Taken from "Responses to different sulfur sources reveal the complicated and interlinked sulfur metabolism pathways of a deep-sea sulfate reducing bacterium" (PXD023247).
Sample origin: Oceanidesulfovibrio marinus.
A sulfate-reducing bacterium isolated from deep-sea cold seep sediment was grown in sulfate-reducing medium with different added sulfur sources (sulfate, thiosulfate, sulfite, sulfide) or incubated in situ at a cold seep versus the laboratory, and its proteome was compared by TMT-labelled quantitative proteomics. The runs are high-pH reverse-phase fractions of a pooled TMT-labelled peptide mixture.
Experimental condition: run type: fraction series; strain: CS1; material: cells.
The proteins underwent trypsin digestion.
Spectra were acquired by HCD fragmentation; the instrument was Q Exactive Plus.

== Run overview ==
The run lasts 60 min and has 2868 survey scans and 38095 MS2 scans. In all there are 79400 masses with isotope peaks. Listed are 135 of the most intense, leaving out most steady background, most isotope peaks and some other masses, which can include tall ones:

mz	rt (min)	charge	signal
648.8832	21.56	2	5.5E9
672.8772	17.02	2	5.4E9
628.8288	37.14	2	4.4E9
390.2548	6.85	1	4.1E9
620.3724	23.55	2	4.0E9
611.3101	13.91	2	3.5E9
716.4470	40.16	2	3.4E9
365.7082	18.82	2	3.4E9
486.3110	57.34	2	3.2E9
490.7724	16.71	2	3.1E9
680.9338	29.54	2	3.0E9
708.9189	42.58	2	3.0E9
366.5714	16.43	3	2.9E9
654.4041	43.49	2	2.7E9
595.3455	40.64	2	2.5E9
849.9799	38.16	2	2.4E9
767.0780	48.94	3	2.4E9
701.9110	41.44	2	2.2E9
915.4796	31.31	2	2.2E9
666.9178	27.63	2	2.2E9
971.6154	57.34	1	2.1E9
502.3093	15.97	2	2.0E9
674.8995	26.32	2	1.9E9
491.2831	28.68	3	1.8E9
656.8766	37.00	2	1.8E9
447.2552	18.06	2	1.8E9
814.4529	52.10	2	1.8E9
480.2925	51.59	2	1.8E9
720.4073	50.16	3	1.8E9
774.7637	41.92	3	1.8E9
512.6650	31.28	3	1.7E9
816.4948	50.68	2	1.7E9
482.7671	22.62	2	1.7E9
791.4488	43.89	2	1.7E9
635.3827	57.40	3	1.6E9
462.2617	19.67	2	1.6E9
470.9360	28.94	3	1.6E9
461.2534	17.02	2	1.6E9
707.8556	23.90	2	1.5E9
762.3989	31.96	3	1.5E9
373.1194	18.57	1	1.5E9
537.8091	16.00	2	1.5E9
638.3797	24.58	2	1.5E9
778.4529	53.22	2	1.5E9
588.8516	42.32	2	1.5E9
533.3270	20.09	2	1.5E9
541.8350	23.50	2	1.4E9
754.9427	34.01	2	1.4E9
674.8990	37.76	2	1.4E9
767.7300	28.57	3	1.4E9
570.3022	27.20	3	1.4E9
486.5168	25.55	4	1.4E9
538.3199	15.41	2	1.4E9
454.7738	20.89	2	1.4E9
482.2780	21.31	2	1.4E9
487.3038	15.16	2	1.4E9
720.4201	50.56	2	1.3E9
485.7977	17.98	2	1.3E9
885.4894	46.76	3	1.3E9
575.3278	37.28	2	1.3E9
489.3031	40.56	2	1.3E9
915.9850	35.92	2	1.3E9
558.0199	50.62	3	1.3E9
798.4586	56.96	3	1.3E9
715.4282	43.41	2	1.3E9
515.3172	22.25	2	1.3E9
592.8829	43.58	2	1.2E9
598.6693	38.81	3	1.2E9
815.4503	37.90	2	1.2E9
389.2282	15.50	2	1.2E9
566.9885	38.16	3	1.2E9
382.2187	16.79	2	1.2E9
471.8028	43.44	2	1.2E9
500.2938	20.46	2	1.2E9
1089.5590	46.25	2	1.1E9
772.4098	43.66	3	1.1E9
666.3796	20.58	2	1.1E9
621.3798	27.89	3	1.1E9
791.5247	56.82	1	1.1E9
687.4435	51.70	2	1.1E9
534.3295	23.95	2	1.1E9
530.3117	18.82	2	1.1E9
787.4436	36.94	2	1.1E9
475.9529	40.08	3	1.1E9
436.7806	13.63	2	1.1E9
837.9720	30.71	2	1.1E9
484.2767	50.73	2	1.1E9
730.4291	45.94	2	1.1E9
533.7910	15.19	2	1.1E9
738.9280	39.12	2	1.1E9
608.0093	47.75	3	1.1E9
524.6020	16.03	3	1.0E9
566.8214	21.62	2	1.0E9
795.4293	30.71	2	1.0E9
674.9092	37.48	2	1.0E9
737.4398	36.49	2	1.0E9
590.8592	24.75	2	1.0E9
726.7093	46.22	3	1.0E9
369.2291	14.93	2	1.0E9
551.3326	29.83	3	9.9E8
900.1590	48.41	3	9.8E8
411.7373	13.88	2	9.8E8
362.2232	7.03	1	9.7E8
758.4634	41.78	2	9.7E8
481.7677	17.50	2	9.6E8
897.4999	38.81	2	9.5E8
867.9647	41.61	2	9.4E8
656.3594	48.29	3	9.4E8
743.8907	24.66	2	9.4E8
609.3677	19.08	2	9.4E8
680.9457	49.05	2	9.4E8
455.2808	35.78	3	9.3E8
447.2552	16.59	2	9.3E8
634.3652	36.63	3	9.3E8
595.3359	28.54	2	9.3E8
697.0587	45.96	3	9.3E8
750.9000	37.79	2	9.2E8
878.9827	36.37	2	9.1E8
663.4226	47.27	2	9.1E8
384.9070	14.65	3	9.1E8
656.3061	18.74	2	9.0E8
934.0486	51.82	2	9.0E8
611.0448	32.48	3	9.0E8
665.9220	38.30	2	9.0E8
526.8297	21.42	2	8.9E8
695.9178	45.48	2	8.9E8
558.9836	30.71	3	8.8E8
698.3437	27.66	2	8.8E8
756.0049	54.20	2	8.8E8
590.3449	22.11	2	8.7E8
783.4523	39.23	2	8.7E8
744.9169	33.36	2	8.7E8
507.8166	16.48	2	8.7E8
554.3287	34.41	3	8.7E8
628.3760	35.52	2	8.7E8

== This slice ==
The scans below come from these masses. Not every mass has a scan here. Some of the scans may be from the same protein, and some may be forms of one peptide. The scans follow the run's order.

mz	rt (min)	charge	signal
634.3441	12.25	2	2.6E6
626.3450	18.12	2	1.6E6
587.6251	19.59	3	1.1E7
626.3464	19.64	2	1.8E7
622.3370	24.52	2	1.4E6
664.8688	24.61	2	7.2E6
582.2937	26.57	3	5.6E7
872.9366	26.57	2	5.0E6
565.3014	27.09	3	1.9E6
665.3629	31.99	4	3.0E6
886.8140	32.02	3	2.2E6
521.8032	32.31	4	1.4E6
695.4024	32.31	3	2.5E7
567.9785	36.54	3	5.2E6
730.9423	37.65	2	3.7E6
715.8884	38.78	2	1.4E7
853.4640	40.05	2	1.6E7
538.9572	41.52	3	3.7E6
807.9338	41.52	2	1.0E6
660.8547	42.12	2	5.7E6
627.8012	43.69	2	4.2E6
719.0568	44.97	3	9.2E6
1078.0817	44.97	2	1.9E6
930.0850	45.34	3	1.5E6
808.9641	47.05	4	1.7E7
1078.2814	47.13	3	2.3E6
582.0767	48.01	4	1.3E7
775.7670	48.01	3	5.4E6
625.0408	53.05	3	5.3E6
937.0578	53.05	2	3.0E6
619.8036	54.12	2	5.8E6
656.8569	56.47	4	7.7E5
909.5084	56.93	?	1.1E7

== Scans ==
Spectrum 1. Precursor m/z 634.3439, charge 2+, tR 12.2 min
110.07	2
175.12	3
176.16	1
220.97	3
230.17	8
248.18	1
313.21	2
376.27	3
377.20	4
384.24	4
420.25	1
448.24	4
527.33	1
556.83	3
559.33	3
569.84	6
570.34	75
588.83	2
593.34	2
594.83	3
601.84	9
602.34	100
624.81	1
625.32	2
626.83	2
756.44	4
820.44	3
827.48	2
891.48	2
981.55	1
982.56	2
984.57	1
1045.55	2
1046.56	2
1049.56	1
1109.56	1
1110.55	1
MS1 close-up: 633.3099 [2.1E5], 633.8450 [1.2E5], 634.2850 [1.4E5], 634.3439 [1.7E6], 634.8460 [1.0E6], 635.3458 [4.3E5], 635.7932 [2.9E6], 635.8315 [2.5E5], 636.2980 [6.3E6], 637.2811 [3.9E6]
Candidates:
- [+229.1629]-M[+15.9949]APAM[+15.9949]EK[+229.1629] (confidence 0.90)
Labelled peaks:
110.07	2	unknown
175.12	3	unknown
176.16	1	unknown
220.97	3	unknown
230.17	8	intact tag
248.18	1	unknown
313.21	2	unknown
376.27	3	y1+
377.20	4	b1+
384.24	4	b2-CH4SO+
420.25	1	a2+
448.24	4	b2+
527.33	1	unknown
556.83	3	unknown
559.33	3	unknown
569.84	6	unknown
570.34	75	unknown
588.83	2	unknown
593.34	2	unknown
594.83	3	unknown
601.84	9	unknown
602.34	100	p-CH4SO++
624.81	1	unknown
625.32	2	unknown
626.83	2	unknown
756.44	4	y5-CH4SO+
820.44	3	y5+
827.48	2	y6-CH4SO+
891.48	2	y6+
981.55	1	unknown
982.56	2	unknown
984.57	1	unknown
1045.55	2	unknown
1046.56	2	unknown
1049.56	1	unknown
1109.56	1	unknown
1110.55	1	unknown

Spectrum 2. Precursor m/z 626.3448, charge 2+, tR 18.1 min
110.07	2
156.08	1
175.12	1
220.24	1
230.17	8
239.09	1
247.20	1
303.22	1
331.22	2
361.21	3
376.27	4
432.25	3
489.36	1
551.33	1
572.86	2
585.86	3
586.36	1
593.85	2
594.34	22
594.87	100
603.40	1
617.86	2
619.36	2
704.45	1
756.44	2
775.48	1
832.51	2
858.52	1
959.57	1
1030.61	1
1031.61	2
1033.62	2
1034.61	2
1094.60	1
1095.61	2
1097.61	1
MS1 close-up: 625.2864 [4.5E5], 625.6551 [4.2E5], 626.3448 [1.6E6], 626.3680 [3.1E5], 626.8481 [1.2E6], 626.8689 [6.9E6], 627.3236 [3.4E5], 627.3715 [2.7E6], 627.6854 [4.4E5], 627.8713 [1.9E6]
Compared with scan 1, this peptide measures about 16.00 Da lighter. Recurring here: scan 1's y1+. Shifted by that mass: that scan's b1+ to 361.21, b2+ to 432.25.
Candidates:
- [+229.1629]-MAPAM[+15.9949]EK[+229.1629] (confidence 0.90)
Labelled peaks:
110.07	2	unknown
156.08	1	unknown
175.12	1	unknown
220.24	1	unknown
230.17	8	intact tag
239.09	1	unknown
247.20	1	unknown
303.22	1	unknown
331.22	2	unknown
361.21	3	b1+
376.27	4	y1+
432.25	3	b2+
489.36	1	unknown
551.33	1	unknown
572.86	2	unknown
585.86	3	unknown
586.36	1	unknown
593.85	2	unknown
594.34	22	unknown
594.87	100	unknown
603.40	1	unknown
617.86	2	unknown
619.36	2	unknown
704.45	1	unknown
756.44	2	y5-CH4SO+
775.48	1	unknown
832.51	2	unknown
858.52	1	unknown
959.57	1	unknown
1030.61	1	unknown
1031.61	2	unknown
1033.62	2	unknown
1034.61	2	unknown
1094.60	1	unknown
1095.61	2	unknown
1097.61	1	unknown

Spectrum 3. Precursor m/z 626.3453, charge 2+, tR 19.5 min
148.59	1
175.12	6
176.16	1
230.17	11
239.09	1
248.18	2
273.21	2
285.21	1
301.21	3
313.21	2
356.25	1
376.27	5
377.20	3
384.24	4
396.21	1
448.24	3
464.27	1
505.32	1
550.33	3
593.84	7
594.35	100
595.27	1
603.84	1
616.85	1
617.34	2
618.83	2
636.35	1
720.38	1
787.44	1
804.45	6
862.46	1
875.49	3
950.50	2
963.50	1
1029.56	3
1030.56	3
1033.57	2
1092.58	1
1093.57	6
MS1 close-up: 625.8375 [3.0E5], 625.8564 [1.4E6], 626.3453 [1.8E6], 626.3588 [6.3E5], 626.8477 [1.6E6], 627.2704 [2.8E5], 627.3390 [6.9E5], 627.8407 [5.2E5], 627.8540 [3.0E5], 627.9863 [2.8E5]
Compared with scan 1, this peptide measures about 16.00 Da lighter. Recurring here: scan 1's b1+, b2+ and y1+. Shifted by that mass: that scan's y5+ to 804.45, y6+ to 875.49.
Candidates:
- [+229.1629]-M[+15.9949]APAMEK[+229.1629] (confidence 0.90)
Labelled peaks:
148.59	1	unknown
175.12	6	unknown
176.16	1	unknown
230.17	11	intact tag
239.09	1	unknown
248.18	2	unknown
273.21	2	unknown
285.21	1	unknown
301.21	3	unknown
313.21	2	unknown
356.25	1	unknown
376.27	5	y1+
377.20	3	b1+
384.24	4	b2-CH4SO+
396.21	1	unknown
448.24	3	b2+
464.27	1	unknown
505.32	1	y2+
550.33	3	unknown
593.84	7	unknown
594.35	100	p-CH4SO++
595.27	1	unknown
603.84	1	unknown
616.85	1	unknown
617.34	2	p-H2O++
618.83	2	unknown
636.35	1	y3+
720.38	1	unknown
787.44	1	unknown
804.45	6	y5+
862.46	1	unknown
875.49	3	y6+
950.50	2	unknown
963.50	1	unknown
1029.56	3	unknown
1030.56	3	unknown
1033.57	2	unknown
1092.58	1	unknown
1093.57	6	unknown

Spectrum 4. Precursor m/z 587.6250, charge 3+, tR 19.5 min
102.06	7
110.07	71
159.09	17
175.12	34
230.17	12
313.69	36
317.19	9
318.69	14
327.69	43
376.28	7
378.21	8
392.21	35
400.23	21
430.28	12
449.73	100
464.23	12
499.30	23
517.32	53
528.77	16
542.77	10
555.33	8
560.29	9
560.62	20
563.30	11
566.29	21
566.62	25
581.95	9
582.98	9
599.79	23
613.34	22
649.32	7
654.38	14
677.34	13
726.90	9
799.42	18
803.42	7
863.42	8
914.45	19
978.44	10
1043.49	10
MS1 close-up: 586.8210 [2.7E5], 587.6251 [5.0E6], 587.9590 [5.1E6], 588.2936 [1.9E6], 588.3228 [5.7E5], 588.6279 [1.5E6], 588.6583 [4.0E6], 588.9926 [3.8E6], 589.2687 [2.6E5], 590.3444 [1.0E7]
Candidates:
- [+229.1629]-TVSHEDWNVM[+15.9949]AAR (confidence 0.99)
Labelled peaks:
102.06	7	Imm-E
110.07	71	Imm-H
159.09	17	Imm-W
175.12	34	y1+
230.17	12	intact tag
313.69	36	unknown
317.19	9	y3+
318.69	14	b4-H2O++
327.69	43	b4++
376.28	7	unknown
378.21	8	unknown
392.21	35	b5++
400.23	21	y4-CH4SO+
430.28	12	b2+
449.73	100	b6++
464.23	12	y4+
499.30	23	y5-CH4SO+
517.32	53	b3+
528.77	16	unknown
542.77	10	b7++
555.33	8	unknown
560.29	9	unknown
560.62	20	unknown
563.30	11	y5+
566.29	21	p-CH4SO+++
566.62	25	p-CH4SO+++ iso1
581.95	9	p-NH3+++
582.98	9	unknown
599.79	23	b8++
613.34	22	y6-CH4SO+
649.32	7	b9++
654.38	14	b4+
677.34	13	y6+
726.90	9	unknown
799.42	18	y7-CH4SO+
803.42	7	unknown
863.42	8	y7+
914.45	19	y8-CH4SO+
978.44	10	y8+
1043.49	10	y9-CH4SO+

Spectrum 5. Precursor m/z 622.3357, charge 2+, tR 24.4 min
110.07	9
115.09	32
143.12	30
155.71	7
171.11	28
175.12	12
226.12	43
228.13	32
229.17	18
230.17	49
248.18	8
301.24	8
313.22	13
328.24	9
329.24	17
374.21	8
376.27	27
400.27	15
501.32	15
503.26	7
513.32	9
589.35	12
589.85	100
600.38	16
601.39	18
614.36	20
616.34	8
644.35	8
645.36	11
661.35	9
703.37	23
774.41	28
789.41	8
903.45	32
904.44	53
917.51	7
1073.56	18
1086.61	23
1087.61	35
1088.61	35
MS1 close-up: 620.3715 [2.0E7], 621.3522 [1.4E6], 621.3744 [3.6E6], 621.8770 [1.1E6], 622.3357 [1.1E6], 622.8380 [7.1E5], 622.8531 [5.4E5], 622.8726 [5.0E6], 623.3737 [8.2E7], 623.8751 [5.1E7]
Candidates:
- VAGLEASLEQAR (confidence 0.99)
Labelled peaks:
110.07	9	unknown
115.09	32	unknown
143.12	30	a2+
155.71	7	unknown
171.11	28	b2+
175.12	12	y1+
226.12	43	unknown
228.13	32	b3+
229.17	18	unknown
230.17	49	unknown
248.18	8	unknown
301.24	8	unknown
313.22	13	unknown
328.24	9	unknown
329.24	17	unknown
374.21	8	y3+
376.27	27	unknown
400.27	15	unknown
501.32	15	unknown
503.26	7	y4+
513.32	9	unknown
589.35	12	unknown
589.85	100	unknown
600.38	16	unknown
601.39	18	unknown
614.36	20	unknown
616.34	8	y5+
644.35	8	unknown
645.36	11	unknown
661.35	9	unknown
703.37	23	y6+
774.41	28	y7+
789.41	8	unknown
903.45	32	y8+
904.44	53	unknown
917.51	7	unknown
1073.56	18	y10+
1086.61	23	unknown
1087.61	35	unknown
1088.61	35	unknown

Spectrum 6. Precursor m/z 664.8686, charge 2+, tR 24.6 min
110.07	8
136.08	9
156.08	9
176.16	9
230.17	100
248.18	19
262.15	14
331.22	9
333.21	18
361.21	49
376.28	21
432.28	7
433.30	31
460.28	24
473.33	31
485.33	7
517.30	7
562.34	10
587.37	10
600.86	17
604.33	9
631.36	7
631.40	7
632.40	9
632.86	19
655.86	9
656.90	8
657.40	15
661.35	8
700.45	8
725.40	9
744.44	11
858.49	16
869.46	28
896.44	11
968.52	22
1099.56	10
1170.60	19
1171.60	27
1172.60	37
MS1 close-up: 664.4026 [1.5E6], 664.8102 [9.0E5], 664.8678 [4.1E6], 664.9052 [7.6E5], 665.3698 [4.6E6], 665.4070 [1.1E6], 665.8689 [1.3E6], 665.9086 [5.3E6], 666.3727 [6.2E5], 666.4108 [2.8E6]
Candidates:
- [+229.1629]-MVGSYEGK[+229.1629] (confidence 0.99)
Labelled peaks:
110.07	8	unknown
136.08	9	Imm-Y
156.08	9	unknown
176.16	9	unknown
230.17	100	intact tag
248.18	19	unknown
262.15	14	unknown
331.22	9	unknown
333.21	18	a1+
361.21	49	b1+
376.28	21	y1+
432.28	7	a2+
433.30	31	y2+
460.28	24	b2+
473.33	31	unknown
485.33	7	unknown
517.30	7	b3+
562.34	10	y3+
587.37	10	unknown
600.86	17	unknown
604.33	9	b4+
631.36	7	unknown
631.40	7	unknown
632.40	9	unknown
632.86	19	unknown
655.86	9	p-H2O++
656.90	8	unknown
657.40	15	unknown
661.35	8	unknown
700.45	8	unknown
725.40	9	y4+
744.44	11	unknown
858.49	16	unknown
869.46	28	y6+
896.44	11	b6+
968.52	22	y7+
1099.56	10	unknown
1170.60	19	unknown
1171.60	27	unknown
1172.60	37	unknown

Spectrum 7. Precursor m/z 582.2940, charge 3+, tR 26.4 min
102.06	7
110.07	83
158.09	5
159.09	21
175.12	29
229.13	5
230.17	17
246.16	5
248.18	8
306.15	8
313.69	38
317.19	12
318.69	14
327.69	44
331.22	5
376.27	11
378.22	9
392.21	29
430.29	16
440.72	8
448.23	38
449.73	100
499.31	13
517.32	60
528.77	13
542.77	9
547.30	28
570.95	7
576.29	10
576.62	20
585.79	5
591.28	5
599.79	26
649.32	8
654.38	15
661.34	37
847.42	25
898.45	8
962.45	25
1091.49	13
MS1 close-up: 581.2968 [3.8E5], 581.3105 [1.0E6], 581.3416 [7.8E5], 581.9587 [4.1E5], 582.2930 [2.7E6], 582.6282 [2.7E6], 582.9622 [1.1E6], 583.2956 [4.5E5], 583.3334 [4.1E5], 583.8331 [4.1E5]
Against scan 4, the neutral mass is about 15.99 Da lighter. Recurring here: that scan's b4++, b5++, b6++, b7++, b8++, b9++, y1+ and y3+. Shifted by that mass: that scan's y4+ to 448.23, y5+ to 547.30, y6+ to 661.34, y7+ to 847.42, y8+ to 962.45.
Candidates:
- [+229.1629]-TVSHEDWNVMAAR (confidence 0.99)
Labelled peaks:
102.06	7	Imm-E
110.07	83	Imm-H
158.09	5	y1-NH3+
159.09	21	Imm-W
175.12	29	y1+
229.13	5	y2-NH3+
230.17	17	intact tag
246.16	5	y2+
248.18	8	unknown
306.15	8	unknown
313.69	38	unknown
317.19	12	y3+
318.69	14	b4-H2O++
327.69	44	b4++
331.22	5	b1+
376.27	11	unknown
378.22	9	unknown
392.21	29	b5++
430.29	16	b2+
440.72	8	b6-H2O++
448.23	38	y4+
449.73	100	b6++
499.31	13	b3-H2O+
517.32	60	b3+
528.77	13	unknown
542.77	9	b7++
547.30	28	y5+
570.95	7	unknown
576.29	10	p-H2O+++
576.62	20	p-NH3+++
585.79	5	unknown
591.28	5	b8-NH3++
599.79	26	b8++
649.32	8	b9++
654.38	15	b4+
661.34	37	y6+
847.42	25	y7+
898.45	8	b6+
962.45	25	y8+
1091.49	13	y9+

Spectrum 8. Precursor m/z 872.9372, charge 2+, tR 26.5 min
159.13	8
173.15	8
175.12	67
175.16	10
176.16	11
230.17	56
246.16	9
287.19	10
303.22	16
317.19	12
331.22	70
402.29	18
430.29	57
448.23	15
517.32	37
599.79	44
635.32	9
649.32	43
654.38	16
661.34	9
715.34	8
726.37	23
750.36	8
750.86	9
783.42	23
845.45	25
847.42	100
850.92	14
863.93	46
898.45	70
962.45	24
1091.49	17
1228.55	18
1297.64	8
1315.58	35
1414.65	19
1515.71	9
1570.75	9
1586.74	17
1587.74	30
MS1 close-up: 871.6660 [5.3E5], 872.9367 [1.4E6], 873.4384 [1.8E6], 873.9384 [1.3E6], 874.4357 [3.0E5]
The same neutral mass as scan 7, at another charge and at about the same time. Shared peaks include that scan's y1+, y2+, y3+, y4+, y6+, y7+, y8+ and y9+.
Candidates:
- [+229.1629]-TVSHEDWNVMAAR (confidence 0.99)
Labelled peaks:
159.13	8	unknown
173.15	8	unknown
175.12	67	y1+
175.16	10	unknown
176.16	11	unknown
230.17	56	intact tag
246.16	9	y2+
287.19	10	unknown
303.22	16	a1+
317.19	12	y3+
331.22	70	b1+
402.29	18	a2+
430.29	57	b2+
448.23	15	y4+
517.32	37	b3+
599.79	44	b8++
635.32	9	unknown
649.32	43	b9++
654.38	16	b4+
661.34	9	y6+
715.34	8	unknown
726.37	23	unknown
750.36	8	b11++
750.86	9	b11++ iso1
783.42	23	b5+
845.45	25	unknown
847.42	100	y7+
850.92	14	unknown
863.93	46	p-H2O++
898.45	70	b6+
962.45	24	y8+
1091.49	17	y9+
1228.55	18	y10+
1297.64	8	b9+
1315.58	35	y11+
1414.65	19	y12+
1515.71	9	unknown
1570.75	9	b12+
1586.74	17	unknown
1587.74	30	unknown

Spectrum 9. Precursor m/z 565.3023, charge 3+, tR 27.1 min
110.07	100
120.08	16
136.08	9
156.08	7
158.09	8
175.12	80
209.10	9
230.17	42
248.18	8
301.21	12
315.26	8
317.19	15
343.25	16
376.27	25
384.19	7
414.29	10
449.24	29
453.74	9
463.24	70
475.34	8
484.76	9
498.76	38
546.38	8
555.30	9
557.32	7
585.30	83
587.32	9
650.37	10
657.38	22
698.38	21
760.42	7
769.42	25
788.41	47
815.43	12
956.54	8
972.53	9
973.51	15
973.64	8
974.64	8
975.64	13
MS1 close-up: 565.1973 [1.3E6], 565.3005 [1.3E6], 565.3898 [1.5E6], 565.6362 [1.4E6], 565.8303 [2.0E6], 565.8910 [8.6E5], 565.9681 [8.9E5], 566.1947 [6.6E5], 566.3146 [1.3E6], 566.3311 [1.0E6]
Candidates:
- [+229.1629]-LEQGMHALPSPER (confidence 0.99)
Labelled peaks:
110.07	100	Imm-H
120.08	16	unknown
136.08	9	unknown
156.08	7	unknown
158.09	8	y1-NH3+
175.12	80	y1+
209.10	9	int. HA
230.17	42	intact tag
248.18	8	unknown
301.21	12	unknown
315.26	8	a1+
317.19	15	unknown
343.25	16	b1+
376.27	25	unknown
384.19	7	y3-NH3+
414.29	10	unknown
449.24	29	unknown
453.74	9	y8++
463.24	70	b6++
475.34	8	unknown
484.76	9	unknown
498.76	38	b7++
546.38	8	unknown
555.30	9	b8++
557.32	7	unknown
585.30	83	y5+
587.32	9	unknown
650.37	10	unknown
657.38	22	b4+
698.38	21	y6+
760.42	7	a5+
769.42	25	y7+
788.41	47	b5+
815.43	12	unknown
956.54	8	unknown
972.53	9	unknown
973.51	15	unknown
973.64	8	unknown
974.64	8	unknown
975.64	13	unknown

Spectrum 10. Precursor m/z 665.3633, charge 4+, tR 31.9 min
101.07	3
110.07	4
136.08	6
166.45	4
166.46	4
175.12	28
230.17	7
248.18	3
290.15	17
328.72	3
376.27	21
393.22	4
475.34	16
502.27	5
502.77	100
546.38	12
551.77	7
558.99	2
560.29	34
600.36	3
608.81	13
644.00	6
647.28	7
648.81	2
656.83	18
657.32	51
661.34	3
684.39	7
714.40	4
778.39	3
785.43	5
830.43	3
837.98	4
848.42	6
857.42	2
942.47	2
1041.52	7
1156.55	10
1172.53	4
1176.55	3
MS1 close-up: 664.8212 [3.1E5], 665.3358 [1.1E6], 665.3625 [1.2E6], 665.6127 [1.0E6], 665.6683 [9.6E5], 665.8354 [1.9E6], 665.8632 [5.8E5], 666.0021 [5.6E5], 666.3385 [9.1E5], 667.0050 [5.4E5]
Candidates:
- [+229.1629]-IAGENAVGGDAHYAGTLGTQAVK[+229.1629] (confidence 0.90)
Labelled peaks:
101.07	3	Imm-Q
110.07	4	Imm-H
136.08	6	Imm-Y
166.45	4	unknown
166.46	4	unknown
175.12	28	unknown
230.17	7	intact tag
248.18	3	unknown
290.15	17	unknown
328.72	3	unknown
376.27	21	y1+
393.22	4	unknown
475.34	16	y2+
502.27	5	unknown
502.77	100	unknown
546.38	12	y3+
551.77	7	unknown
558.99	2	unknown
560.29	34	unknown
600.36	3	b4+
608.81	13	unknown
644.00	6	unknown
647.28	7	unknown
648.81	2	unknown
656.83	18	unknown
657.32	51	unknown
661.34	3	b12++
684.39	7	unknown
714.40	4	b5+
778.39	3	b14++
785.43	5	b6+
830.43	3	unknown
837.98	4	unknown
848.42	6	b16-H2O++
857.42	2	b16++
942.47	2	b18++
1041.52	7	unknown
1156.55	10	unknown
1172.53	4	unknown
1176.55	3	unknown

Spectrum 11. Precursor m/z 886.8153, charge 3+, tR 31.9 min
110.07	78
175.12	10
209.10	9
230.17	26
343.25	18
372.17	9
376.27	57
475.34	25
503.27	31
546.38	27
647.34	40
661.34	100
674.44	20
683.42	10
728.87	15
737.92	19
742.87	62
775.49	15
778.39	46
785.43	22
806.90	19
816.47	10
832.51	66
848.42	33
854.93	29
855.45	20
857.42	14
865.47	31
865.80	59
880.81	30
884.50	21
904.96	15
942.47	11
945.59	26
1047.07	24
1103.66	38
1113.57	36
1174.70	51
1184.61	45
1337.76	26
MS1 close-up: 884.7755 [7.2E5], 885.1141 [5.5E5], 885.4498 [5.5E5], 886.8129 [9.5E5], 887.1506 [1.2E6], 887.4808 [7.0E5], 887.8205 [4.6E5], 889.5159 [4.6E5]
Same neutral mass as scan 10, at another charge and at about the same time. Recurring here: that scan's b6+, b12++, b14++, b16++, b18++, y1+, y2+ and y3+.
Candidates:
- [+229.1629]-IAGENAVGGDAHYAGTLGTQAVK[+229.1629] (confidence 0.99)
Labelled peaks:
110.07	78	Imm-H
175.12	10	unknown
209.10	9	int. AH
230.17	26	intact tag
343.25	18	b1+
372.17	9	int. AHY
376.27	57	y1+
475.34	25	y2+
503.27	31	unknown
546.38	27	y3+
647.34	40	unknown
661.34	100	b12++
674.44	20	y4+
683.42	10	unknown
728.87	15	unknown
737.92	19	y12++
742.87	62	b13++
775.49	15	y5+
778.39	46	b14++
785.43	22	b6+
806.90	19	b15++
816.47	10	unknown
832.51	66	y6+
848.42	33	b16-H2O++
854.93	29	unknown
855.45	20	unknown
857.42	14	b16++
865.47	31	unknown
865.80	59	unknown
880.81	30	p-H2O+++
884.50	21	b7+
904.96	15	b17-H2O++
942.47	11	b18++
945.59	26	y7+
1047.07	24	unknown
1103.66	38	y9+
1113.57	36	b10+
1174.70	51	y10+
1184.61	45	b11+
1337.76	26	y11+

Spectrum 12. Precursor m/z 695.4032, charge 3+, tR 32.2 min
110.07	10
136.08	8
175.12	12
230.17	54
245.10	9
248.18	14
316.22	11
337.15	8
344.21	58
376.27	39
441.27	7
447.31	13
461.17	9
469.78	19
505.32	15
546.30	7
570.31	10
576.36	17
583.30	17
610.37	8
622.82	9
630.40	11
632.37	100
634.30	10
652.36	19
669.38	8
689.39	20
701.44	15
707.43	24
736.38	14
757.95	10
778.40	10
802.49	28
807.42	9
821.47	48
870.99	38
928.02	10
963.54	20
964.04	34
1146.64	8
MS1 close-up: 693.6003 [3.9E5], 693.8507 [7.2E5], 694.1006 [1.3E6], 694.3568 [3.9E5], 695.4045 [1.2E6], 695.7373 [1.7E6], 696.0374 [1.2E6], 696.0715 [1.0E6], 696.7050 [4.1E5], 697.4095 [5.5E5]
Candidates:
- [+229.1629]-NPEVIRPIDNPYAK[+229.1629] (confidence 0.99)
Labelled peaks:
110.07	10	unknown
136.08	8	Imm-Y
175.12	12	unknown
230.17	54	intact tag
245.10	9	unknown
248.18	14	unknown
316.22	11	a1+
337.15	8	unknown
344.21	58	b1+
376.27	39	y1+
441.27	7	b2+
447.31	13	y2+
461.17	9	unknown
469.78	19	b6++
505.32	15	unknown
546.30	7	unknown
570.31	10	b3+
576.36	17	unknown
583.30	17	unknown
610.37	8	y3+
622.82	9	unknown
630.40	11	unknown
632.37	100	b9++
634.30	10	unknown
652.36	19	unknown
669.38	8	b4+
689.39	20	b10++
701.44	15	unknown
707.43	24	y4+
736.38	14	unknown
757.95	10	y11++
778.40	10	unknown
802.49	28	unknown
807.42	9	unknown
821.47	48	y5+
870.99	38	y13++
928.02	10	unknown
963.54	20	unknown
964.04	34	unknown
1146.64	8	y8+

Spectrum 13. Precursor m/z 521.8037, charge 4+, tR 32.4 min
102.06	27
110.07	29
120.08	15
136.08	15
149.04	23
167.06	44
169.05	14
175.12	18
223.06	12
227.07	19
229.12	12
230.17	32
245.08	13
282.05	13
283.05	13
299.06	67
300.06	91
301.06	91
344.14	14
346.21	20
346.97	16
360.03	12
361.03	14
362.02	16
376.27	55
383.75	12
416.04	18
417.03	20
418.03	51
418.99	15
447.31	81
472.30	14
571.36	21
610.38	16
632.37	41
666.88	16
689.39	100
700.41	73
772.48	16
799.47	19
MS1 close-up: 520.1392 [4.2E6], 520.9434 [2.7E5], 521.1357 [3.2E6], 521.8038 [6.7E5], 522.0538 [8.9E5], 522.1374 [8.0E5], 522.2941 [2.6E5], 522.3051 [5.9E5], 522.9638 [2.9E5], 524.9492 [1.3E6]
Same neutral mass as scan 12, in a different charge state and at about the same time. Recurring here: scan 12's b9++, b10++, y1+, y2+ and y3+.
Candidates:
- [+229.1629]-NPEVIRPIDNPYAK[+229.1629] (confidence 0.90)
Labelled peaks:
102.06	27	Imm-E
110.07	29	unknown
120.08	15	unknown
136.08	15	Imm-Y
149.04	23	unknown
167.06	44	unknown
169.05	14	unknown
175.12	18	unknown
223.06	12	unknown
227.07	19	unknown
229.12	12	unknown
230.17	32	intact tag
245.08	13	unknown
282.05	13	unknown
283.05	13	unknown
299.06	67	unknown
300.06	91	unknown
301.06	91	unknown
344.14	14	unknown
346.21	20	unknown
346.97	16	unknown
360.03	12	unknown
361.03	14	unknown
362.02	16	unknown
376.27	55	y1+
383.75	12	unknown
416.04	18	unknown
417.03	20	unknown
418.03	51	unknown
418.99	15	unknown
447.31	81	y2+
472.30	14	unknown
571.36	21	unknown
610.38	16	y3+
632.37	41	b9++
666.88	16	unknown
689.39	100	b10++
700.41	73	unknown
772.48	16	unknown
799.47	19	unknown

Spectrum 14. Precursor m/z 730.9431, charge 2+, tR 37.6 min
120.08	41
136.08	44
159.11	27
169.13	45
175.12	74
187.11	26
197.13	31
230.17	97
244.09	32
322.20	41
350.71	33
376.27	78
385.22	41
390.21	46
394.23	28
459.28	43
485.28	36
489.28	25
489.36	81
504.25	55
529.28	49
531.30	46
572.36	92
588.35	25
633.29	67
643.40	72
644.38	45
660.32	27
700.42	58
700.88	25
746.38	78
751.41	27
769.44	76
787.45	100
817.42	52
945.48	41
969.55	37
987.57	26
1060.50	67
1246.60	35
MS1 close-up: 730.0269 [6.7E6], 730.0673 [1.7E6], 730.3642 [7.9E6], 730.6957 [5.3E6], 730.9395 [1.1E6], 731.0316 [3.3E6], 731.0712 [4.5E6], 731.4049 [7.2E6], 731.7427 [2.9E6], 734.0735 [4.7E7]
Candidates: no confident match

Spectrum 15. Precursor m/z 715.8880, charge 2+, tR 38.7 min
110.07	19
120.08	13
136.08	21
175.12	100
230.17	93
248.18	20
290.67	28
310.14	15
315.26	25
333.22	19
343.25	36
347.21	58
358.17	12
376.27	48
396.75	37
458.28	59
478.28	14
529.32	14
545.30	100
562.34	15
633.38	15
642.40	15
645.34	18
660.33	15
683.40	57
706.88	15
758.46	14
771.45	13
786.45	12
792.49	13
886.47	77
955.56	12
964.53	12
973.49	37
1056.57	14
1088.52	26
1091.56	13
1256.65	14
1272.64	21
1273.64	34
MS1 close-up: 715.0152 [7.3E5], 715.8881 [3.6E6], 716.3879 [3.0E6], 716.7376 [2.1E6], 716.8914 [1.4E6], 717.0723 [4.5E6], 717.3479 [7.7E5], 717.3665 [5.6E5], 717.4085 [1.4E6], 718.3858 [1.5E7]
Candidates:
- [+229.1629]-IN[+0.9840]ALEDVAAER (confidence 0.99)
Labelled peaks:
110.07	19	unknown
120.08	13	unknown
136.08	21	unknown
175.12	100	y1+
230.17	93	intact tag
248.18	20	unknown
290.67	28	unknown
310.14	15	unknown
315.26	25	a1+
333.22	19	unknown
343.25	36	b1+
347.21	58	unknown
358.17	12	y3-NH3+
376.27	48	unknown
396.75	37	unknown
458.28	59	b2+
478.28	14	unknown
529.32	14	b3+
545.30	100	y5+
562.34	15	unknown
633.38	15	unknown
642.40	15	b4+
645.34	18	unknown
660.33	15	y6+
683.40	57	unknown
706.88	15	p-H2O++
758.46	14	unknown
771.45	13	b5+
786.45	12	unknown
792.49	13	unknown
886.47	77	b6+
955.56	12	unknown
964.53	12	unknown
973.49	37	y9+
1056.57	14	b8+
1088.52	26	y10+
1091.56	13	unknown
1256.65	14	b10+
1272.64	21	unknown
1273.64	34	unknown

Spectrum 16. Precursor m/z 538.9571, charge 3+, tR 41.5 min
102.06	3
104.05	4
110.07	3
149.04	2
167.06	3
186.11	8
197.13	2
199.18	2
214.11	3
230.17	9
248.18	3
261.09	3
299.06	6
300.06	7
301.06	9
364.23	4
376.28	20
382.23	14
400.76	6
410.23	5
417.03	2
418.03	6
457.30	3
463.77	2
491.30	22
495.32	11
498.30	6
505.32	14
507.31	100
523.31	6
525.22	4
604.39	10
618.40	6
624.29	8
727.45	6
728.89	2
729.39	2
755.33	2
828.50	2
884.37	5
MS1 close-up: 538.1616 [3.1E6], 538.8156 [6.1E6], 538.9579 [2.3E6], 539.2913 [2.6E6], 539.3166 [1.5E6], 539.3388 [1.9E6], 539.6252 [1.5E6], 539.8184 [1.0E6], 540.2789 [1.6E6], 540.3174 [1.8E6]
Candidates:
- HAGMQVMELLEK[+229.1629] (confidence 0.99)
Labelled peaks:
102.06	3	Imm-E
104.05	4	Imm-M
110.07	3	Imm-H
149.04	2	unknown
167.06	3	unknown
186.11	8	unknown
197.13	2	unknown
199.18	2	unknown
214.11	3	unknown
230.17	9	intact tag
248.18	3	unknown
261.09	3	unknown
299.06	6	unknown
300.06	7	unknown
301.06	9	unknown
364.23	4	unknown
376.28	20	y1+
382.23	14	unknown
400.76	6	unknown
410.23	5	unknown
417.03	2	unknown
418.03	6	unknown
457.30	3	unknown
463.77	2	unknown
491.30	22	unknown
495.32	11	unknown
498.30	6	unknown
505.32	14	y2+
507.31	100	unknown
523.31	6	unknown
525.22	4	b5+
604.39	10	unknown
618.40	6	y3+
624.29	8	b6+
727.45	6	unknown
728.89	2	unknown
729.39	2	unknown
755.33	2	b7+
828.50	2	unknown
884.37	5	b8+

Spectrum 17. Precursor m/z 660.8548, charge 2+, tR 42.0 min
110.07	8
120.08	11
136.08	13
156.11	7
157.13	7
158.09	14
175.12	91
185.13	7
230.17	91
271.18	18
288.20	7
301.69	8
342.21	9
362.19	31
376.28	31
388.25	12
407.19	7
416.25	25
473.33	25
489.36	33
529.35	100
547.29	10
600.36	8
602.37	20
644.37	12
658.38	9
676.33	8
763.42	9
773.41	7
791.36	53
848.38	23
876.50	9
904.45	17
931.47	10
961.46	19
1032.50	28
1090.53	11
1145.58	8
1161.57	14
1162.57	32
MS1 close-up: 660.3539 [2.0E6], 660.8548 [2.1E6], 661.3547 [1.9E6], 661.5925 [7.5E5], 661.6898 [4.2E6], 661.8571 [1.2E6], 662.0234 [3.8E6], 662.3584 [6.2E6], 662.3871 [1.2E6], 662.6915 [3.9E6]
Candidates:
- [+229.1629]-WMEDGLAIR picked at isotope +1 (confidence 0.99)
Labelled peaks:
110.07	8	unknown
120.08	11	unknown
136.08	13	unknown
156.11	7	unknown
157.13	7	int. LA-CO
158.09	14	y1-NH3+
175.12	91	y1+
185.13	7	int. LA
230.17	91	intact tag
271.18	18	y2-NH3+
288.20	7	y2+
301.69	8	unknown
342.21	9	y3-NH3+
362.19	31	unknown
376.28	31	unknown
388.25	12	a1+
407.19	7	unknown
416.25	25	b1+
473.33	25	unknown
489.36	33	unknown
529.35	100	y5+
547.29	10	b2+
600.36	8	unknown
602.37	20	unknown
644.37	12	y6+
658.38	9	unknown
676.33	8	b3+
763.42	9	unknown
773.41	7	y7+
791.36	53	b4+
848.38	23	b5+
876.50	9	unknown
904.45	17	y8+
931.47	10	unknown
961.46	19	b6+
1032.50	28	b7+
1090.53	11	unknown
1145.58	8	b8+
1161.57	14	unknown
1162.57	32	unknown

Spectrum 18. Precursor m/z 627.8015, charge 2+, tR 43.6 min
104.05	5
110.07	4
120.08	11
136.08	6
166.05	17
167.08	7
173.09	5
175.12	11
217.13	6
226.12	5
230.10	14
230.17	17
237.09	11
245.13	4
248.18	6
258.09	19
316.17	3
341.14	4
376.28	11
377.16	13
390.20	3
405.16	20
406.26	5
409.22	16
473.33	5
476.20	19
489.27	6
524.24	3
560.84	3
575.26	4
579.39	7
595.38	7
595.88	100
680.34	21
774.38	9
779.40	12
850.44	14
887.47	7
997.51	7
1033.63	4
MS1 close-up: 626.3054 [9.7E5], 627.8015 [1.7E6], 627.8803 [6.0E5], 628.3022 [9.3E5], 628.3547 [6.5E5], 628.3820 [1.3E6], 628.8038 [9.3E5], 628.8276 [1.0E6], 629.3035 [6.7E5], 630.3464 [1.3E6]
Candidates:
- [+229.1629]-C[+57.0215]VPGMLMAM[+15.9949] (confidence 0.85)
Labelled peaks:
104.05	5	Imm-M
110.07	4	unknown
120.08	11	unknown
136.08	6	unknown
166.05	17	y1+
167.08	7	unknown
173.09	5	y2-CH4SO+
175.12	11	unknown
217.13	6	unknown
226.12	5	unknown
230.10	14	unknown
230.17	17	intact tag
237.09	11	y2+
245.13	4	unknown
248.18	6	unknown
258.09	19	unknown
316.17	3	unknown
341.14	4	unknown
376.28	11	unknown
377.16	13	unknown
390.20	3	b1+
405.16	20	unknown
406.26	5	unknown
409.22	16	unknown
473.33	5	unknown
476.20	19	unknown
489.27	6	b2+
524.24	3	unknown
560.84	3	unknown
575.26	4	unknown
579.39	7	unknown
595.38	7	unknown
595.88	100	unknown
680.34	21	unknown
774.38	9	b5+
779.40	12	unknown
850.44	14	unknown
887.47	7	b6+
997.51	7	unknown
1033.63	4	unknown

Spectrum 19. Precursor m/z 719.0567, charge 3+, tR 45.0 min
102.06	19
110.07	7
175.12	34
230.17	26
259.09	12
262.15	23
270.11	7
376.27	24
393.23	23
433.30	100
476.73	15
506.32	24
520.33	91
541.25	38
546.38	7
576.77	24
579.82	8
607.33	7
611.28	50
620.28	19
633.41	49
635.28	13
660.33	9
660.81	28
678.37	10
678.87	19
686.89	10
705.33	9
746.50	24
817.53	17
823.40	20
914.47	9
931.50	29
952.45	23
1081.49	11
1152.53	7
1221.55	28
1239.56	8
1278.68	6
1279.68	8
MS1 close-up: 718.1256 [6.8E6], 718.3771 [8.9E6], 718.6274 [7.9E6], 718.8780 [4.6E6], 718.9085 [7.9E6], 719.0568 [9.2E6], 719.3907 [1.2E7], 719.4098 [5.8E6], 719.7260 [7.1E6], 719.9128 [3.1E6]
Candidates:
- [+229.1629]-VYDSEEEASVAILSGK[+229.1629] (confidence 0.98)
Labelled peaks:
102.06	19	Imm-E
110.07	7	unknown
175.12	34	unknown
230.17	26	intact tag
259.09	12	int. EE
262.15	23	unknown
270.11	7	unknown
376.27	24	y1+
393.23	23	unknown
433.30	100	y2+
476.73	15	unknown
506.32	24	unknown
520.33	91	y3+
541.25	38	unknown
546.38	7	unknown
576.77	24	unknown
579.82	8	unknown
607.33	7	b3+
611.28	50	unknown
620.28	19	unknown
633.41	49	y4+
635.28	13	unknown
660.33	9	unknown
660.81	28	unknown
678.37	10	unknown
678.87	19	unknown
686.89	10	unknown
705.33	9	unknown
746.50	24	y5+
817.53	17	y6+
823.40	20	b5+
914.47	9	unknown
931.50	29	unknown
952.45	23	b6+
1081.49	11	b7+
1152.53	7	b8+
1221.55	28	b9-H2O+
1239.56	8	b9+
1278.68	6	unknown
1279.68	8	unknown

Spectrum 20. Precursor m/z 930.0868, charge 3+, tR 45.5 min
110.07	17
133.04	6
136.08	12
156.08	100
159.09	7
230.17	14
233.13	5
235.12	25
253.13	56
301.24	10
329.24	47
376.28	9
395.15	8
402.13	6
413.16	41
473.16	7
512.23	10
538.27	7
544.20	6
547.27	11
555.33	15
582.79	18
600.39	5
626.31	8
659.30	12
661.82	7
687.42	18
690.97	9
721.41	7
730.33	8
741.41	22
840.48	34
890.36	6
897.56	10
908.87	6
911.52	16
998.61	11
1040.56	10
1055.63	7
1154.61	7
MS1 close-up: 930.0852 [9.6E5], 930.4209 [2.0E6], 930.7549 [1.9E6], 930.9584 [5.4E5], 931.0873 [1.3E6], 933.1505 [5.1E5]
Candidates:
- [+229.1629]-ILYAYSESLYDC[+57.0215]C[+57.0215]GGAAC[+57.0215]AAEGR picked at isotope +2 (confidence 0.60)
Labelled peaks:
110.07	17	unknown
133.04	6	Imm-C(cam)
136.08	12	Imm-Y
156.08	100	unknown
159.09	7	unknown
230.17	14	intact tag
233.13	5	unknown
235.12	25	unknown
253.13	56	unknown
301.24	10	unknown
329.24	47	unknown
376.28	9	unknown
395.15	8	unknown
402.13	6	unknown
413.16	41	unknown
473.16	7	unknown
512.23	10	unknown
538.27	7	unknown
544.20	6	unknown
547.27	11	unknown
555.33	15	unknown
582.79	18	unknown
600.39	5	unknown
626.31	8	unknown
659.30	12	unknown
661.82	7	unknown
687.42	18	unknown
690.97	9	unknown
721.41	7	unknown
730.33	8	unknown
741.41	22	unknown
840.48	34	unknown
890.36	6	unknown
897.56	10	unknown
908.87	6	unknown
911.52	16	unknown
998.61	11	unknown
1040.56	10	unknown
1055.63	7	unknown
1154.61	7	unknown

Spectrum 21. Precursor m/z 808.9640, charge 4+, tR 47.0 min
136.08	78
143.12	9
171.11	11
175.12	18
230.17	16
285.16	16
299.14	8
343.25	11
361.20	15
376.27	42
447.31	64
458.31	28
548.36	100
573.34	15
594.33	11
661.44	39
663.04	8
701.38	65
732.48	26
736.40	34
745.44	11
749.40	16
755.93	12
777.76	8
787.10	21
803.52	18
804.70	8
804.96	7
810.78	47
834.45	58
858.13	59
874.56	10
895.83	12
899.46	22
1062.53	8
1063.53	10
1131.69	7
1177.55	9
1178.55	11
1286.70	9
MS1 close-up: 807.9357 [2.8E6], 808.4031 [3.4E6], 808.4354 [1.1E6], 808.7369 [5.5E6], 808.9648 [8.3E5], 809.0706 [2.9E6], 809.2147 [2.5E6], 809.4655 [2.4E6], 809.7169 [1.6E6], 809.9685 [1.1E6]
Candidates:
- [+229.1629]-TTLREELDK[+229.1629]ELAEN[+0.9840]GSIAAALTAK[+229.1629] (confidence 0.80)
Labelled peaks:
136.08	78	unknown
143.12	9	unknown
171.11	11	unknown
175.12	18	unknown
230.17	16	intact tag
285.16	16	unknown
299.14	8	unknown
343.25	11	unknown
361.20	15	unknown
376.27	42	y1+
447.31	64	y2+
458.31	28	unknown
548.36	100	y3+
573.34	15	unknown
594.33	11	b8++
661.44	39	y4+
663.04	8	b13+++
701.38	65	b14+++
732.48	26	y5+
736.40	34	unknown
745.44	11	unknown
749.40	16	b16+++
755.93	12	unknown
777.76	8	unknown
787.10	21	b17+++
803.52	18	y6+
804.70	8	p-NH3++++
804.96	7	p-NH3++++ iso1
810.78	47	b18+++
834.45	58	b19+++
858.13	59	b20+++
874.56	10	y7+
895.83	12	b21+++
899.46	22	unknown
1062.53	8	unknown
1063.53	10	unknown
1131.69	7	y10+
1177.55	9	unknown
1178.55	11	unknown
1286.70	9	b20++

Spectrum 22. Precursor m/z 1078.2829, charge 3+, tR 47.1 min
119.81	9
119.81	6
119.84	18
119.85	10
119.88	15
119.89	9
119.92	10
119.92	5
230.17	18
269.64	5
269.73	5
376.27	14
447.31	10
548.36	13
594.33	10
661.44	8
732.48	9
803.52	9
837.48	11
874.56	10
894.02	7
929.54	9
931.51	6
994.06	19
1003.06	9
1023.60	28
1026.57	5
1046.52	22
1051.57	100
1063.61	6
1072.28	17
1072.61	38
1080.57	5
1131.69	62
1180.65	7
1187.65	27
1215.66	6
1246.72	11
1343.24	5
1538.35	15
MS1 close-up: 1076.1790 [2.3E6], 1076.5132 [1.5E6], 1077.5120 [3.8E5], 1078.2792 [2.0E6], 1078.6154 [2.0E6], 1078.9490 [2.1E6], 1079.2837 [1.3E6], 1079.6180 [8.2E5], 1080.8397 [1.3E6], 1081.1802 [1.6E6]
Candidates:
- [+229.1629]-TTLREELDK[+229.1629]ELAEN[+0.9840]GSIAAALTAK[+229.1629] (confidence 0.99)
Labelled peaks:
119.81	9	unknown
119.81	6	unknown
119.84	18	unknown
119.85	10	unknown
119.88	15	unknown
119.89	9	unknown
119.92	10	unknown
119.92	5	unknown
230.17	18	intact tag
269.64	5	unknown
269.73	5	unknown
376.27	14	y1+
447.31	10	y2+
548.36	13	y3+
594.33	10	b8++
661.44	8	y4+
732.48	9	y5+
803.52	9	y6+
837.48	11	b10++
874.56	10	y7+
894.02	7	b11++
929.54	9	b12++
931.51	6	unknown
994.06	19	b13++
1003.06	9	unknown
1023.60	28	y16++
1026.57	5	unknown
1046.52	22	unknown
1051.57	100	b14++
1063.61	6	unknown
1072.28	17	p-H2O+++
1072.61	38	b7+
1080.57	5	unknown
1131.69	62	y10+
1180.65	7	unknown
1187.65	27	b8+
1215.66	6	b18++
1246.72	11	y11+
1343.24	5	b21++
1538.35	15	unknown

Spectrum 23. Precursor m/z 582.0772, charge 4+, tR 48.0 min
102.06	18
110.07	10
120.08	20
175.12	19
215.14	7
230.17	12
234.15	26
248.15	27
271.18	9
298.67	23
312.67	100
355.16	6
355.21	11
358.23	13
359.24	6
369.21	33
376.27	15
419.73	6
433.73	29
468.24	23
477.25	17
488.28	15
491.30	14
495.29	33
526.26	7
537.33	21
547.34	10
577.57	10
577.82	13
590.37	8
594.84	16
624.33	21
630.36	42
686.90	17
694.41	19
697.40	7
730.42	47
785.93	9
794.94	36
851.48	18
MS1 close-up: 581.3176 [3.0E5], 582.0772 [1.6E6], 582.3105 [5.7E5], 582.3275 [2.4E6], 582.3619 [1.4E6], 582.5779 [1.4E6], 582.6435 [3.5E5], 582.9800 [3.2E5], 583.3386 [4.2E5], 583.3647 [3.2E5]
Candidates:
- [+229.1629]-QHELESLADK[+229.1629]LDEALR (confidence 0.99)
Labelled peaks:
102.06	18	Imm-E
110.07	10	Imm-H
120.08	20	unknown
175.12	19	y1+
215.14	7	unknown
230.17	12	intact tag
234.15	26	unknown
248.15	27	b2++
271.18	9	y2-NH3+
298.67	23	unknown
312.67	100	b3++
355.16	6	unknown
355.21	11	unknown
358.23	13	b1+
359.24	6	y3+
369.21	33	b4++
376.27	15	unknown
419.73	6	unknown
433.73	29	b5++
468.24	23	b6-H2O++
477.25	17	b6++
488.28	15	y4+
491.30	14	unknown
495.29	33	b2+
526.26	7	unknown
537.33	21	y7++
547.34	10	unknown
577.57	10	p-H2O++++
577.82	13	p-NH3++++
590.37	8	unknown
594.84	16	y8++
624.33	21	b3+
630.36	42	y9++
686.90	17	y10++
694.41	19	unknown
697.40	7	unknown
730.42	47	y11++
785.93	9	y12-H2O++
794.94	36	y12++
851.48	18	y13++

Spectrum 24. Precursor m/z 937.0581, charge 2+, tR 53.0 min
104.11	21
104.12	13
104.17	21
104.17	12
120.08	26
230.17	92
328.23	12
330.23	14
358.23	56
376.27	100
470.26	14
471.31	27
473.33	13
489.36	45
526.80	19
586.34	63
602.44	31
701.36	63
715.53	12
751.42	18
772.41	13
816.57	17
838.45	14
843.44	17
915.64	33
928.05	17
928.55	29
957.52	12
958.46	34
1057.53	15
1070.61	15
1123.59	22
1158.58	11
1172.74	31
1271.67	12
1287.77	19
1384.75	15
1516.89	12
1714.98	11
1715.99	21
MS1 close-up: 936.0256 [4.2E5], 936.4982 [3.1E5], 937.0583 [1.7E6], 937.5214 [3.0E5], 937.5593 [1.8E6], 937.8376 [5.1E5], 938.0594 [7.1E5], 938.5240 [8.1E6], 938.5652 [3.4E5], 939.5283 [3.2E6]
Candidates:
- [+229.1629]-QLDDAADVTLLLK[+229.1629] (confidence 0.99)
Labelled peaks:
104.11	21	unknown
104.12	13	unknown
104.17	21	unknown
104.17	12	unknown
120.08	26	unknown
230.17	92	intact tag
328.23	12	unknown
330.23	14	a1+
358.23	56	b1+
376.27	100	y1+
470.26	14	unknown
471.31	27	b2+
473.33	13	unknown
489.36	45	y2+
526.80	19	unknown
586.34	63	b3+
602.44	31	y3+
701.36	63	b4+
715.53	12	y4+
751.42	18	unknown
772.41	13	b5+
816.57	17	y5+
838.45	14	unknown
843.44	17	b6+
915.64	33	y6+
928.05	17	p-H2O++
928.55	29	p-NH3++
957.52	12	unknown
958.46	34	b7+
1057.53	15	b8+
1070.61	15	unknown
1123.59	22	unknown
1158.58	11	b9+
1172.74	31	y9+
1271.67	12	b10+
1287.77	19	y10+
1384.75	15	b11+
1516.89	12	unknown
1714.98	11	unknown
1715.99	21	unknown

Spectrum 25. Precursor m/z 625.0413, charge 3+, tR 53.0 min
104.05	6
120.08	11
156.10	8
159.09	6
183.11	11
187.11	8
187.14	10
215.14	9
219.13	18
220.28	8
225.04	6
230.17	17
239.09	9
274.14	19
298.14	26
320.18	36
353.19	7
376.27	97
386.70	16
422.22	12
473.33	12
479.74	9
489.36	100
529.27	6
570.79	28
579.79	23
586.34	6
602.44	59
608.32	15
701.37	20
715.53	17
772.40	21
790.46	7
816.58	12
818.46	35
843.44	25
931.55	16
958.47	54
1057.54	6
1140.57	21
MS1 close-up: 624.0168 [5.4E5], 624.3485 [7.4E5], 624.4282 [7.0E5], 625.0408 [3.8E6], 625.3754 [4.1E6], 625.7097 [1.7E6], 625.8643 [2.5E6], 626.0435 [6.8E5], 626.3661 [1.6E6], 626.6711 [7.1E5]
The same neutral mass as scan 24, at another charge and at about the same time. Recurring here: scan 24's b6+, b7+, b8+, y1+, y2+, y3+, y4+ and y5+.
Candidates:
- [+229.1629]-QLDDAADVTLLLK[+229.1629] (confidence 0.99)
Labelled peaks:
104.05	6	unknown
120.08	11	unknown
156.10	8	unknown
159.09	6	unknown
183.11	11	unknown
187.11	8	unknown
187.14	10	int. TL-CO
215.14	9	int. TL
219.13	18	unknown
220.28	8	unknown
225.04	6	unknown
230.17	17	intact tag
239.09	9	unknown
274.14	19	unknown
298.14	26	unknown
320.18	36	unknown
353.19	7	unknown
376.27	97	y1+
386.70	16	unknown
422.22	12	unknown
473.33	12	unknown
479.74	9	unknown
489.36	100	y2+
529.27	6	unknown
570.79	28	unknown
579.79	23	unknown
586.34	6	b3+
602.44	59	y3+
608.32	15	unknown
701.37	20	b4+
715.53	17	y4+
772.40	21	b5+
790.46	7	unknown
816.58	12	y5+
818.46	35	unknown
843.44	25	b6+
931.55	16	unknown
958.47	54	b7+
1057.54	6	b8+
1140.57	21	b9-H2O+

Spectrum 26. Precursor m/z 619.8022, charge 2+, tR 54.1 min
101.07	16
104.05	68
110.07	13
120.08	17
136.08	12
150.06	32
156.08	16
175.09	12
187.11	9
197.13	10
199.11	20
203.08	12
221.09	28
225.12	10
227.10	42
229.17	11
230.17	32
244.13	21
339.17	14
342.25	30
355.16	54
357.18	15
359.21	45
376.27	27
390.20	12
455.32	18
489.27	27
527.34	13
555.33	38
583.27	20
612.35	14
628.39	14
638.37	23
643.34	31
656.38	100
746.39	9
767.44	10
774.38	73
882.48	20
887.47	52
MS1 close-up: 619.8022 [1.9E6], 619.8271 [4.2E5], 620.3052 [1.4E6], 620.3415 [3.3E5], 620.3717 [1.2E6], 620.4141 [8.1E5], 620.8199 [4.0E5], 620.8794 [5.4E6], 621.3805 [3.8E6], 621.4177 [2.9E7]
Compared with scan 18, the neutral mass is about 16.00 Da lighter. Recurring here: scan 18's b1+, b2+, b5+ and b6+. Shifted by that mass: scan 18's y1+ to 150.06, y2+ to 221.09.
Candidates:
- [+229.1629]-C[+57.0215]VPGMLMAM (confidence 0.99)
Labelled peaks:
101.07	16	unknown
104.05	68	Imm-M
110.07	13	unknown
120.08	17	unknown
136.08	12	unknown
150.06	32	y1+
156.08	16	unknown
175.09	12	unknown
187.11	9	unknown
197.13	10	unknown
199.11	20	unknown
203.08	12	y2-H2O+
221.09	28	y2+
225.12	10	unknown
227.10	42	unknown
229.17	11	unknown
230.17	32	intact tag
244.13	21	unknown
339.17	14	unknown
342.25	30	unknown
355.16	54	unknown
357.18	15	unknown
359.21	45	unknown
376.27	27	unknown
390.20	12	b1+
455.32	18	unknown
489.27	27	b2+
527.34	13	unknown
555.33	38	unknown
583.27	20	unknown
612.35	14	unknown
628.39	14	unknown
638.37	23	unknown
643.34	31	b4+
656.38	100	unknown
746.39	9	a5+
767.44	10	unknown
774.38	73	b5+
882.48	20	unknown
887.47	52	b6+

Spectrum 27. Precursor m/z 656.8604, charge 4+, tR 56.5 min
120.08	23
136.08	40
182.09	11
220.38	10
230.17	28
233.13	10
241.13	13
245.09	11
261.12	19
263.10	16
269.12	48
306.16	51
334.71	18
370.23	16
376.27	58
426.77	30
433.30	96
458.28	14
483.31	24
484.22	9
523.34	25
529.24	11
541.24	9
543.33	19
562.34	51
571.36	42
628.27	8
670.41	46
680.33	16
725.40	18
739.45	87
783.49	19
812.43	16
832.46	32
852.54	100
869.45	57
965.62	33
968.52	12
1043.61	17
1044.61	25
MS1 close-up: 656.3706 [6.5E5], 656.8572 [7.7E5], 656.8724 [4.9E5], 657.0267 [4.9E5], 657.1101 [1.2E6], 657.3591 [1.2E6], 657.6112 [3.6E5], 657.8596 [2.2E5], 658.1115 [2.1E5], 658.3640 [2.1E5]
Relative to scan 6, this peptide measures about 1295.69 Da heavier. Recurring here: scan 6's y1+, y2+, y3+, y4+, y6+ and y7+.
Candidates:
- [+229.1629]-LDIPAILVSGGPM[+15.9949]M[+15.9949]VGSYEGK[+229.1629] (confidence 0.99)
Labelled peaks:
120.08	23	unknown
136.08	40	Imm-Y
182.09	11	unknown
220.38	10	unknown
230.17	28	intact tag
233.13	10	unknown
241.13	13	unknown
245.09	11	int. PM[+15.9949]
261.12	19	unknown
263.10	16	unknown
269.12	48	unknown
306.16	51	unknown
334.71	18	unknown
370.23	16	unknown
376.27	58	y1+
426.77	30	unknown
433.30	96	y2+
458.28	14	b2+
483.31	24	unknown
484.22	9	unknown
523.34	25	unknown
529.24	11	unknown
541.24	9	unknown
543.33	19	unknown
562.34	51	y3+
571.36	42	b3+
628.27	8	unknown
670.41	46	unknown
680.33	16	y10++
725.40	18	y4+
739.45	87	b5+
783.49	19	unknown
812.43	16	y5+
832.46	32	unknown
852.54	100	b6+
869.45	57	y6+
965.62	33	b7+
968.52	12	y7+
1043.61	17	unknown
1044.61	25	unknown

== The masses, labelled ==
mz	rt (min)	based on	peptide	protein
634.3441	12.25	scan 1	[+229.1629]-M[+15.9949]APAM[+15.9949]EK[+229.1629]	Uncharacterized protein (A0ABX6NFF3)
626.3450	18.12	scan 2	[+229.1629]-MAPAM[+15.9949]EK[+229.1629]	Uncharacterized protein (A0ABX6NFF3)
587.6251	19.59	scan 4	[+229.1629]-TVSHEDWNVM[+15.9949]AAR	Uncharacterized protein (A0ABX6NFF3)
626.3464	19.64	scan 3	[+229.1629]-M[+15.9949]APAMEK[+229.1629]	Uncharacterized protein (A0ABX6NFF3)
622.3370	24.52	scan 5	VAGLEASLEQAR	Uncharacterized protein (A0ABX6NFF3)
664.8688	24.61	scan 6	[+229.1629]-MVGSYEGK[+229.1629]	ilvD
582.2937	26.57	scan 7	[+229.1629]-TVSHEDWNVMAAR	Uncharacterized protein (A0ABX6NFF3)
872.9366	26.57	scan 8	[+229.1629]-TVSHEDWNVMAAR	Uncharacterized protein (A0ABX6NFF3)
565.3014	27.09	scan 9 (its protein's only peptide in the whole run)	[+229.1629]-LEQGMHALPSPER	Type I restriction enzyme HsdR N-terminal domain-containing protein (A0ABX6NHU2) (rests on one peptide)
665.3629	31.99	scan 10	[+229.1629]-IAGENAVGGDAHYAGTLGTQAVK[+229.1629]	CoA-disulfide reductase (A0ABX6NE03)
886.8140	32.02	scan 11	[+229.1629]-IAGENAVGGDAHYAGTLGTQAVK[+229.1629]	CoA-disulfide reductase (A0ABX6NE03)
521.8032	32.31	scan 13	[+229.1629]-NPEVIRPIDNPYAK[+229.1629]	ilvD
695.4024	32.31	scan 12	[+229.1629]-NPEVIRPIDNPYAK[+229.1629]	ilvD
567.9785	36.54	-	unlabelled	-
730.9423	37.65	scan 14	unlabelled	-
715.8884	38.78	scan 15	[+229.1629]-IN[+0.9840]ALEDVAAER	Uncharacterized protein (A0ABX6NFF3)
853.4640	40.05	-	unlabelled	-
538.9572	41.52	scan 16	HAGMQVMELLEK[+229.1629]	ilvD
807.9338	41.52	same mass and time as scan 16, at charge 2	HAGMQVMELLEK[+229.1629]	ilvD
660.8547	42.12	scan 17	[+229.1629]-WMEDGLAIR picked at isotope +1	CoA-disulfide reductase (A0ABX6NE03)
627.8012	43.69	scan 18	[+229.1629]-C[+57.0215]VPGMLMAM[+15.9949]	ilvD
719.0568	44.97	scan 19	[+229.1629]-VYDSEEEASVAILSGK[+229.1629]	ilvD
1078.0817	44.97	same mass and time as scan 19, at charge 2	[+229.1629]-VYDSEEEASVAILSGK[+229.1629]	ilvD
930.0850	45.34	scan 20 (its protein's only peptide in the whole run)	[+229.1629]-ILYAYSESLYDC[+57.0215]C[+57.0215]GGAAC[+57.0215]AAEGR picked at isotope +2 (uncertain)	Type I restriction enzyme HsdR N-terminal domain-containing protein (A0ABX6NHU2), if the peptide is right (rests on one peptide)
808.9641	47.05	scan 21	[+229.1629]-TTLREELDK[+229.1629]ELAEN[+0.9840]GSIAAALTAK[+229.1629] (uncertain)	Uncharacterized protein (A0ABX6NFF3), if the peptide is right
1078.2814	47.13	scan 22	[+229.1629]-TTLREELDK[+229.1629]ELAEN[+0.9840]GSIAAALTAK[+229.1629]	Uncharacterized protein (A0ABX6NFF3)
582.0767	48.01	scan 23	[+229.1629]-QHELESLADK[+229.1629]LDEALR	Uncharacterized protein (A0ABX6NFF3)
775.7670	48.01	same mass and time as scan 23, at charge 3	[+229.1629]-QHELESLADK[+229.1629]LDEALR	Uncharacterized protein (A0ABX6NFF3)
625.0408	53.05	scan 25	[+229.1629]-QLDDAADVTLLLK[+229.1629]	CoA-disulfide reductase (A0ABX6NE03)
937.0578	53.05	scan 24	[+229.1629]-QLDDAADVTLLLK[+229.1629]	CoA-disulfide reductase (A0ABX6NE03)
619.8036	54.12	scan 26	[+229.1629]-C[+57.0215]VPGMLMAM	ilvD
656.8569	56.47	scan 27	[+229.1629]-LDIPAILVSGGPM[+15.9949]M[+15.9949]VGSYEGK[+229.1629]	ilvD
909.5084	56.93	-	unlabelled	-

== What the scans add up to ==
- Scans 1, 2, 3, 4, 5, 7, 8, 15, 22 and 23: 6 peptides of Uncharacterized protein (E8L03_10300, A0ABX6NFF3). These scans cover residues 564-574, 649-660, 781-804, 1135-1150, 1170-1176 and 1303-1315 of its 1347 residues. Scan 21 may belong here too.
- Scans 6, 12, 13, 16, 18, 19, 26 and 27: 6 peptides of Dihydroxy-acid dehydratase (ilvD, A0A6P1ZKK4). These scans cover residues 122-130, 133-153, 230-241, 358-371 and 407-422 of its 559 residues.
- Scans 10, 11, 17, 24 and 25: 3 peptides of CoA-disulfide reductase (E8L03_02275, A0ABX6NE03). These scans cover residues 21-33, 132-140 and 307-329 of its 448 residues.